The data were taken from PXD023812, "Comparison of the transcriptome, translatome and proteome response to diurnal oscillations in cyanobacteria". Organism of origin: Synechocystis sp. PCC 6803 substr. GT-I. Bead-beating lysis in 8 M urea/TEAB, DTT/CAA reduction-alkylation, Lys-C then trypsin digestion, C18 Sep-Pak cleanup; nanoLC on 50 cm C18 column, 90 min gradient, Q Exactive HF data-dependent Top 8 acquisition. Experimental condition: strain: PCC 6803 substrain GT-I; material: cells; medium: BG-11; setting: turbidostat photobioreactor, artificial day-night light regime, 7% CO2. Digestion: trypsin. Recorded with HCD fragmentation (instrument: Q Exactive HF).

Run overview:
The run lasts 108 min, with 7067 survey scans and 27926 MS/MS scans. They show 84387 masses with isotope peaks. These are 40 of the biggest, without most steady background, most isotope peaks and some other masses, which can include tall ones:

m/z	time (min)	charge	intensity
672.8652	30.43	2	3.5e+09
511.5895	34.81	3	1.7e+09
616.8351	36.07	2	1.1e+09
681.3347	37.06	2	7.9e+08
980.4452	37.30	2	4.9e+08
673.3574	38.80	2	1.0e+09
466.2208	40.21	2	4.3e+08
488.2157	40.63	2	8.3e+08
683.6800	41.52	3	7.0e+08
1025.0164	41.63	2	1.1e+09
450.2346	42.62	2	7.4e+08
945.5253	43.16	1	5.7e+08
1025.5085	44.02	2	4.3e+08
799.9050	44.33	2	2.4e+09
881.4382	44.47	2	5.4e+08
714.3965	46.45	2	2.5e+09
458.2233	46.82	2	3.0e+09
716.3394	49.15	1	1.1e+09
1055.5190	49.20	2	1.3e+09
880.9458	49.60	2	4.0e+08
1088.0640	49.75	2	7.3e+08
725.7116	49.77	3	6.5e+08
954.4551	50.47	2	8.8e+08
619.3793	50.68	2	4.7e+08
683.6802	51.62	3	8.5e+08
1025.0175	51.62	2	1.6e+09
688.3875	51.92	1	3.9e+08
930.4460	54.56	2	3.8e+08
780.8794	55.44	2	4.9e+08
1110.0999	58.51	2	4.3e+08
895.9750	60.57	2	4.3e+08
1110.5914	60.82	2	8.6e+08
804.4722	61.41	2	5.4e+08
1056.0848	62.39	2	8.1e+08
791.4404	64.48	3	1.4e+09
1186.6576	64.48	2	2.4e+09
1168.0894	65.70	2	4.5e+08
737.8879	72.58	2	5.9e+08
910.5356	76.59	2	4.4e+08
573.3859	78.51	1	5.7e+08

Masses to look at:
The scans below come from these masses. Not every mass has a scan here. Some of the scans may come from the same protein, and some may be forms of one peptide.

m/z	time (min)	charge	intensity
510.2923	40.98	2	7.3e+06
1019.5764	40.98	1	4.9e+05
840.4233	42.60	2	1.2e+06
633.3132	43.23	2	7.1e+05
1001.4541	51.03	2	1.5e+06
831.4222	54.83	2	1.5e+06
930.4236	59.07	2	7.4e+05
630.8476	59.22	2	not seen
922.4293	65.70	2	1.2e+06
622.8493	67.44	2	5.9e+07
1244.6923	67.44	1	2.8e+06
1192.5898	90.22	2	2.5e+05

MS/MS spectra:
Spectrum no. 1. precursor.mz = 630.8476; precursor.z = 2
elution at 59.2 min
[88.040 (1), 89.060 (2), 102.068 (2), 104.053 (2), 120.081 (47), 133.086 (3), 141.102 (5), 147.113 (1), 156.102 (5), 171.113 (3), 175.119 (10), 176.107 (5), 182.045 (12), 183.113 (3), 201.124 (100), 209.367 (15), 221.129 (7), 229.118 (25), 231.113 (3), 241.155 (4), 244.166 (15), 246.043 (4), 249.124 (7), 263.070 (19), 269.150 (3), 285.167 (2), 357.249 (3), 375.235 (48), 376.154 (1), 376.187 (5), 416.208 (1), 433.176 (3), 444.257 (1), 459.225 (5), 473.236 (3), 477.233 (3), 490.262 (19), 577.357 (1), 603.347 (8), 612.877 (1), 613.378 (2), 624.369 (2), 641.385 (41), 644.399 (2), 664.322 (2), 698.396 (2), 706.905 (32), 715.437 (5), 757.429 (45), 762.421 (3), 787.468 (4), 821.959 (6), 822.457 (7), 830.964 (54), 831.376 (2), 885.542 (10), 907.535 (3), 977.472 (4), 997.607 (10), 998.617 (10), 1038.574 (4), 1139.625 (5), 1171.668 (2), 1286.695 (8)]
Leading candidate: DM[Oxidation]LGLASSLLPK, fairly high, 90%
From: CyanoQ (psbQ, P73048)
Interpreted peaks: a1 at 88.040 | imm. M at 104.053 | y1 at 147.113 | y2 at 244.166 | b2 at 263.070 | y3 at 357.249 | b3 at 376.154 | b4 at 433.176 | y6 at 644.399 | y7 at 715.437 | y9 at 885.542 | y10 at 998.617

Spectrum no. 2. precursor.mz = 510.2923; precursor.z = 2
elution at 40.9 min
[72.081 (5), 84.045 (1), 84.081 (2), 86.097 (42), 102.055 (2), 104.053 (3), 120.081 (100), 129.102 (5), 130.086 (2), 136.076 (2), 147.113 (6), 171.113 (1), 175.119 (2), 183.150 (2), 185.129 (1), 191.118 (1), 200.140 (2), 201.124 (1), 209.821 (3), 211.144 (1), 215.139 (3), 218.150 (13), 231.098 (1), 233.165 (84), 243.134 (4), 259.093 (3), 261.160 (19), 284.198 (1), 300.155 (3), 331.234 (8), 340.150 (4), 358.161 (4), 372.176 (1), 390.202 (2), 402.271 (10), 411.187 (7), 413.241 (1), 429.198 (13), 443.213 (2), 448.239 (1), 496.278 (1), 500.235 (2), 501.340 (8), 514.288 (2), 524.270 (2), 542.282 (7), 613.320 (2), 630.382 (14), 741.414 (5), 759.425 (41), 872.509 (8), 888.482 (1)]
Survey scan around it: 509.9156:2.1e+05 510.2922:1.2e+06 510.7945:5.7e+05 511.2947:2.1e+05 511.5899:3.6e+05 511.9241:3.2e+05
Leading candidate: FLEEVAIAK, high, 99%
From: Anthranilate synthase component 1 (trpE, P20170)
Interpreted peaks: imm. V at 72.081 | imm. E-18 at 84.045 | imm. K-17 at 84.081 | imm. L/I at 86.097 | imm. E at 102.055 | imm. F at 120.081 | y1-18 at 129.102 | y1-17 at 130.086 | y1 at 147.113 | int(VA) at 171.113 | int(AI) at 185.129 | y2-18 at 200.140 | y2-17 at 201.124 | int(LE-28) at 215.139 | y2 at 218.150 | int(EE-28) at 231.098 | a2 at 233.165 | int(LE) at 243.134 | int(EE) at 259.093 | b2 at 261.160 | int(VAI) at 284.198 | int(EVA) at 300.155 | y3 at 331.234 | int(EEV-18) at 340.150 | int(EEV) at 358.161 | int(LEE) at 372.176 | b3 at 390.202 | y4 at 402.271 | int(EVAI) at 413.241 | int(EEVA) at 429.198 | y5 at 501.340 | y6 at 630.382 | y7-18 at 741.414 | y7 at 759.425 | y8 at 872.509

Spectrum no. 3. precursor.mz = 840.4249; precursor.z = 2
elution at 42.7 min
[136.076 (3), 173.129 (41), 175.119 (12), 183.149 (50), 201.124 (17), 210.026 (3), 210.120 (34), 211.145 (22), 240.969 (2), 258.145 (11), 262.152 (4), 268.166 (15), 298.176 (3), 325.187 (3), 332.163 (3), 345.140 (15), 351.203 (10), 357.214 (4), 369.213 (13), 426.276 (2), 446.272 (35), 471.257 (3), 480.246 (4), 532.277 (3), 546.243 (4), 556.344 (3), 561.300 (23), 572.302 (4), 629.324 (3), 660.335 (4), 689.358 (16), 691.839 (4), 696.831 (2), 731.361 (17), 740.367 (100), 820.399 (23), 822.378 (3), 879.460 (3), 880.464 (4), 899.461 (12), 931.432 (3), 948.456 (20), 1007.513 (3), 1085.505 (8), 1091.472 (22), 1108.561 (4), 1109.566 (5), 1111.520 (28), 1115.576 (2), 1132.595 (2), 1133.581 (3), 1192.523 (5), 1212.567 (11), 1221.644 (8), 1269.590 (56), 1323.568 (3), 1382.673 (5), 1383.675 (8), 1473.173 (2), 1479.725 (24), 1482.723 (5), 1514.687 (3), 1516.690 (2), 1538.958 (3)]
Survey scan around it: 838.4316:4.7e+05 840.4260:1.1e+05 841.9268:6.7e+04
Leading candidate: TVPIGTYQMQN[Deamidated]ALSR, high, 99%
From: Membrane protein (pilM, P74186)
Interpreted peaks: imm. Y at 136.076 | a2 at 173.129 | y1 at 175.119 | int(PI-28) at 183.149 | b2 at 201.124 | int(PI) at 211.145 | y2 at 262.152 | int(PIG) at 268.166 | b3 at 298.176 | int(PIGT) at 369.213 | y4 at 446.272 | int(PIGTY) at 532.277 | y5 at 561.300 | int(PIGTYQ) at 660.335 | y6 at 689.358 | y12(2+) at 691.839 | y13-18(2+) at 731.361 | y13(2+) at 740.367 | y7 at 820.399 | y8-17 at 931.432 | y8 at 948.456 | y9 at 1111.520 | y10 at 1212.567 | y11 at 1269.590 | y12 at 1382.673 | y12 isotope at 1383.675 | y13 at 1479.725

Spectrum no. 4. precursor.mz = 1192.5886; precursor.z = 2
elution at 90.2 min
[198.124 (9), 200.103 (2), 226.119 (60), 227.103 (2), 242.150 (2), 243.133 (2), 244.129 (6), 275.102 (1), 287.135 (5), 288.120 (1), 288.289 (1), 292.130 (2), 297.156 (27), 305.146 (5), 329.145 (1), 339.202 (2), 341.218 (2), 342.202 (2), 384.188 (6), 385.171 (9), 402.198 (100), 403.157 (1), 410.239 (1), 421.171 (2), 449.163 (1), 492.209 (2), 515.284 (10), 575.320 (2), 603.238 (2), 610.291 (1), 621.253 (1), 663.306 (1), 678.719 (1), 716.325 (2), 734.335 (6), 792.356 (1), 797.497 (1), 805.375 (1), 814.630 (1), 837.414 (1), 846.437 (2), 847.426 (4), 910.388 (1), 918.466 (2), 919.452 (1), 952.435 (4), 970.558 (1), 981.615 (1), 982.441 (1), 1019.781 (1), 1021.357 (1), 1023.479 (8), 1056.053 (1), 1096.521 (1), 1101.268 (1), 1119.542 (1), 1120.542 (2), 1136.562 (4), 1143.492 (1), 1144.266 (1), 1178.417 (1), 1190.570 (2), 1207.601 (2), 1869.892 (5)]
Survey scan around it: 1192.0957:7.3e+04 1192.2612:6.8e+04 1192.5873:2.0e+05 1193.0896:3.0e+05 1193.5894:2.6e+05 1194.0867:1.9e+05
Leading candidate: IQYQ[Deamidated]EALADFDSFLNLLPQAS, low, 50%; IQ[Deamidated]YQEALADFDSFLNLLPQAS, very low, 35%; something unlisted, very low, 15%
Same sequence; the site is what is uncertain.
From: CyanoQ (psbQ, P73048)
Interpreted peaks, taking the likeliest candidate: int(PQ-28) at 198.124 | int(QA) at 200.103 | int(PQ) at 226.119 | b2 at 242.150 | y3-18 at 287.135 | y3-17 at 288.120 | int(QY) at 292.130 | int(PQA) at 297.156 | y3 at 305.146 | int(LPQ) at 339.202 | int(LNL) at 341.218 | y4-18 at 384.188 | y4-17 at 385.171 | y4 at 402.198 | int(LPQA) at 410.239 | int(QYQ[Deamidated]) at 421.171 | y5 at 515.284 | b5 at 663.306 | b6-18 at 716.325 | b6 at 734.335 | b7 at 847.426 | b8 at 918.466 | b16 at 1869.892

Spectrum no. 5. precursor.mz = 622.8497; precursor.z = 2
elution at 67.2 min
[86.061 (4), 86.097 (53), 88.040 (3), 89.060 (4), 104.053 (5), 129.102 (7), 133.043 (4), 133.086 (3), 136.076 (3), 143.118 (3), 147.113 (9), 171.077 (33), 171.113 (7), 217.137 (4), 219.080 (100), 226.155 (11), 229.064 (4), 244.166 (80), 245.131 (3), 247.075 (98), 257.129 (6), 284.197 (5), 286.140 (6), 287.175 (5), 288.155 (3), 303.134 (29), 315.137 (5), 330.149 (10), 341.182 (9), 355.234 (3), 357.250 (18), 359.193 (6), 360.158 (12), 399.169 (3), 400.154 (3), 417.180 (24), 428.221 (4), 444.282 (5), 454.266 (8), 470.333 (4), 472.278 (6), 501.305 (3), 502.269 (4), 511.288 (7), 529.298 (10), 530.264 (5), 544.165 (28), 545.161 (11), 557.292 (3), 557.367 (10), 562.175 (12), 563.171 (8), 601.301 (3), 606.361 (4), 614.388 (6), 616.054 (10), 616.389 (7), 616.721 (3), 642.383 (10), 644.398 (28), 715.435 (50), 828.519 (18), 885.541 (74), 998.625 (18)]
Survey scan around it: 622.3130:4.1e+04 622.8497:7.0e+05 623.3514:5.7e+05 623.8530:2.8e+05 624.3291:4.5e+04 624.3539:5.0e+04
Compared with scan 1, this peptide measures about 16.00 Da lighter. The peaks in common include scan 1's y1, y2, y3, y6, y7, y9 and y10. Moved by the same mass: scan 1's b2 to 247.075, b3 to 360.158, b4 to 417.180.
Leading candidate: DMLGLASSLLPK, high, 99%
From: CyanoQ (psbQ, P73048)
Interpreted peaks: imm. L/I at 86.097 | a1 at 88.040 | imm. M at 104.053 | y1-18 at 129.102 | int(LG-28) at 143.118 | y1 at 147.113 | int(LG) at 171.113 | int(ML-28) at 217.137 | a2 at 219.080 | y2-18 at 226.155 | b2-18 at 229.064 | y2 at 244.166 | int(ML) at 245.131 | b2 at 247.075 | int(LGL) at 284.197 | int(SSL) at 288.155 | int(LGLA) at 355.234 | y3 at 357.250 | int(LASS) at 359.193 | b3 at 360.158 | b4-18 at 399.169 | b4 at 417.180 | y4 at 470.333 | a5 at 502.269 | b5 at 530.264 | y5 at 557.367 | b6 at 601.301 | y6 at 644.398 | y7 at 715.435 | y8 at 828.519 | y9 at 885.541 | y10 at 998.625

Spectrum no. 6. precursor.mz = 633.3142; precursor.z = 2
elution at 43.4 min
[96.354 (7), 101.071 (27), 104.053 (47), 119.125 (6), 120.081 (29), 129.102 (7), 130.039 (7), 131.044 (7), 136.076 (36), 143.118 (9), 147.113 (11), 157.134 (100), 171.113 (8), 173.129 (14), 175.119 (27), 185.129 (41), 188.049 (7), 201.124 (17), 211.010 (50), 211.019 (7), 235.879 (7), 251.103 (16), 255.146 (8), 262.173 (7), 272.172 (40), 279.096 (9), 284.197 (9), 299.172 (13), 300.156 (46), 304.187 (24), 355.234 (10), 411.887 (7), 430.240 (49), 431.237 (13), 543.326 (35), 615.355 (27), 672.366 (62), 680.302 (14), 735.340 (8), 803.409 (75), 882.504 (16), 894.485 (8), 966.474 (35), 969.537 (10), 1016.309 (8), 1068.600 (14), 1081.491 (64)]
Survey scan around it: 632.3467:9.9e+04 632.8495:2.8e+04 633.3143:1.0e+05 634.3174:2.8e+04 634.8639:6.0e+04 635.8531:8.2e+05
Leading candidate: ALDYMEIGTPR, high, 99%
From: prolycopene isomerase (sll0033, Q55455)
Interpreted peaks: imm. M at 104.053 | imm. Y at 136.076 | int(IG-28) at 143.118 | a2 at 157.134 | int(IG) at 171.113 | y1 at 175.119 | b2 at 185.129 | int(DY-28) at 251.103 | y2-17 at 255.146 | y2 at 272.172 | int(DY) at 279.096 | b3 at 300.156 | y4 at 430.240 | y5 at 543.326 | y6 at 672.366 | y7 at 803.409 | y8 at 966.474 | y9 at 1081.491

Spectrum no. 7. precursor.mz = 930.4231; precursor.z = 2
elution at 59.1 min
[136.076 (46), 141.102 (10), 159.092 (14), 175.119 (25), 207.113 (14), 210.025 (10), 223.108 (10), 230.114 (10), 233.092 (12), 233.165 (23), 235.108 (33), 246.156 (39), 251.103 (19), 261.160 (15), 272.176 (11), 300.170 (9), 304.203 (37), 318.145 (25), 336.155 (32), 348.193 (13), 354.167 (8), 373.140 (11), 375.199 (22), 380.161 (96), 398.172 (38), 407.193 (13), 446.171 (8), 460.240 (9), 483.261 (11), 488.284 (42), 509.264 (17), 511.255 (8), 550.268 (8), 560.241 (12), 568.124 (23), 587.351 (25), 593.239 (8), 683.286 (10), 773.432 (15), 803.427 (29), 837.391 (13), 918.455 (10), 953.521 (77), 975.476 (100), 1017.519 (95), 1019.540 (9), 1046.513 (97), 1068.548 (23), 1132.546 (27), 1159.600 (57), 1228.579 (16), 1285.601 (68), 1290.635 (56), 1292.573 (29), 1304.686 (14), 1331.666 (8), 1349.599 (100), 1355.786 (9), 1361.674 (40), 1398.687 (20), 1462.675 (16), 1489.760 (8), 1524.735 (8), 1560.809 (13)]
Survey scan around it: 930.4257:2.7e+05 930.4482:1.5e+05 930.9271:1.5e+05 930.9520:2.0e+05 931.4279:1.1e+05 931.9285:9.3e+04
Leading candidate: YSFLGC[Carbamidomethyl]DPM[Oxidation]WVLEAR, high, 99%
From: Anthranilate synthase component 1 (trpE, P20170)
Interpreted peaks: imm. Y at 136.076 | imm. W at 159.092 | y1 at 175.119 | a2 at 223.108 | b2-18 at 233.092 | int(FL-28) at 233.165 | y2 at 246.156 | b2 at 251.103 | int(FL) at 261.160 | int(SFL) at 348.193 | y3 at 375.199 | b3-18 at 380.161 | b3 at 398.172 | int(LGC[Carbamidomethyl]D) at 446.171 | a4 at 483.261 | y4 at 488.284 | y8(2+) at 509.264 | b4 at 511.255 | b5-18 at 550.268 | y5 at 587.351 | y6 at 773.432 | y8-64 at 953.521 | y8 at 1017.519 | y9-64 at 1068.548 | y9 at 1132.546 | y10-64 at 1228.579 | y11-64 at 1285.601 | y10 at 1292.573 | y11 at 1349.599 | y12-64 at 1398.687 | y12 at 1462.675
Apparently also in the isolation window: YATYAMLAGDASILDER (2+), giving b2 at 235.108 | b3 at 336.155 | y7 at 803.427 | y8 at 918.455 | y9 at 975.476 | y10 at 1046.513 | y11 at 1159.600 | y12 at 1290.635 | y13 at 1361.674 | y14 at 1524.735

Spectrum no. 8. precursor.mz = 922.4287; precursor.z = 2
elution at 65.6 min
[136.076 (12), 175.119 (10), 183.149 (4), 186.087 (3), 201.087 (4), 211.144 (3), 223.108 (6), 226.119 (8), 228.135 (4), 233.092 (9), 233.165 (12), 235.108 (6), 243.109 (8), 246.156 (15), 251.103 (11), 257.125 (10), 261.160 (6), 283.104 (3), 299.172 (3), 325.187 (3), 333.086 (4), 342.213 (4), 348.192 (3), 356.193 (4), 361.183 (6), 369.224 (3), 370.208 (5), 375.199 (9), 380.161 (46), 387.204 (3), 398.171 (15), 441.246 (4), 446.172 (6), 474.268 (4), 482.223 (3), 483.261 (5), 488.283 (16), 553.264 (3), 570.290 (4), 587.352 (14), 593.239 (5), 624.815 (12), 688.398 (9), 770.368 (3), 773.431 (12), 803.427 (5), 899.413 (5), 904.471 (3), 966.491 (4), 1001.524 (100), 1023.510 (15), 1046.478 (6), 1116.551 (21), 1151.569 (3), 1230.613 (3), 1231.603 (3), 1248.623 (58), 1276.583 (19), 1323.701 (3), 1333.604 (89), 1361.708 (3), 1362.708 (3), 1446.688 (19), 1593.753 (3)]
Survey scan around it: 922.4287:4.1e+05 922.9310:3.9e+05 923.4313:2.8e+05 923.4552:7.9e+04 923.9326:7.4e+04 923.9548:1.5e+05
Compared with scan 7, the neutral mass is about 15.99 Da lighter. Shared peaks include scan 7's b2, b3, y1, y2, y3, y4, y5 and y6. Moved by the same mass: scan 7's y8 to 1001.524, y9 to 1116.551, y10 to 1276.583, y11 to 1333.604, y12 to 1446.688.
Leading candidate: YSFLGC[Carbamidomethyl]DPMWVLEAR, high, 99%
From: Anthranilate synthase component 1 (trpE, P20170)
Interpreted peaks: imm. Y at 136.076 | y1 at 175.119 | int(EA) at 201.087 | a2 at 223.108 | b2-18 at 233.092 | int(FL-28) at 233.165 | int(SF) at 235.108 | y2 at 246.156 | b2 at 251.103 | int(FL) at 261.160 | int(GC[Carbamidomethyl]D) at 333.086 | int(SFL) at 348.192 | y3 at 375.199 | b3-18 at 380.161 | b3 at 398.171 | int(LGC[Carbamidomethyl]D) at 446.172 | y4 at 488.283 | y5 at 587.352 | y6 at 773.431 | y7 at 904.471 | y8 at 1001.524 | y9 at 1116.551 | y10 at 1276.583 | y11 at 1333.604 | y12 at 1446.688 | y13 at 1593.753

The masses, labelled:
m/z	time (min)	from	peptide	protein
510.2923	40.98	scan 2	FLEEVAIAK	trpE
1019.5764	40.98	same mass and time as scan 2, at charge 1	FLEEVAIAK	trpE
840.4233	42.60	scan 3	TVPIGTYQMQN[Deamidated]ALSR	pilM
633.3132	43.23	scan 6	ALDYMEIGTPR	prolycopene isomerase (Q55455)
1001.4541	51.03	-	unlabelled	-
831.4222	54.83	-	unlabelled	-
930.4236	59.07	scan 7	YSFLGC[Carbamidomethyl]DPM[Oxidation]WVLEAR	trpE
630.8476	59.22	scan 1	DM[Oxidation]LGLASSLLPK	psbQ
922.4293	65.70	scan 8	YSFLGC[Carbamidomethyl]DPMWVLEAR	trpE
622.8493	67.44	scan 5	DMLGLASSLLPK	psbQ
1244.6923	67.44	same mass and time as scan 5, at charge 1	DMLGLASSLLPK	psbQ
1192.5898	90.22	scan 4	IQYQ[Deamidated]EALADFDSFLNLLPQAS (site uncertain)	psbQ

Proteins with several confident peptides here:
- Scans 1, 4 and 5: 2 peptides of CyanoQ (psbQ, P73048). These scans cover residues 85-96 and 129-149 of its 149 residues.
- Scans 2, 7 and 8: 2 peptides of Anthranilate synthase component 1 (trpE, P20170). These scans cover residues 61-75 and 236-244 of its 508 residues.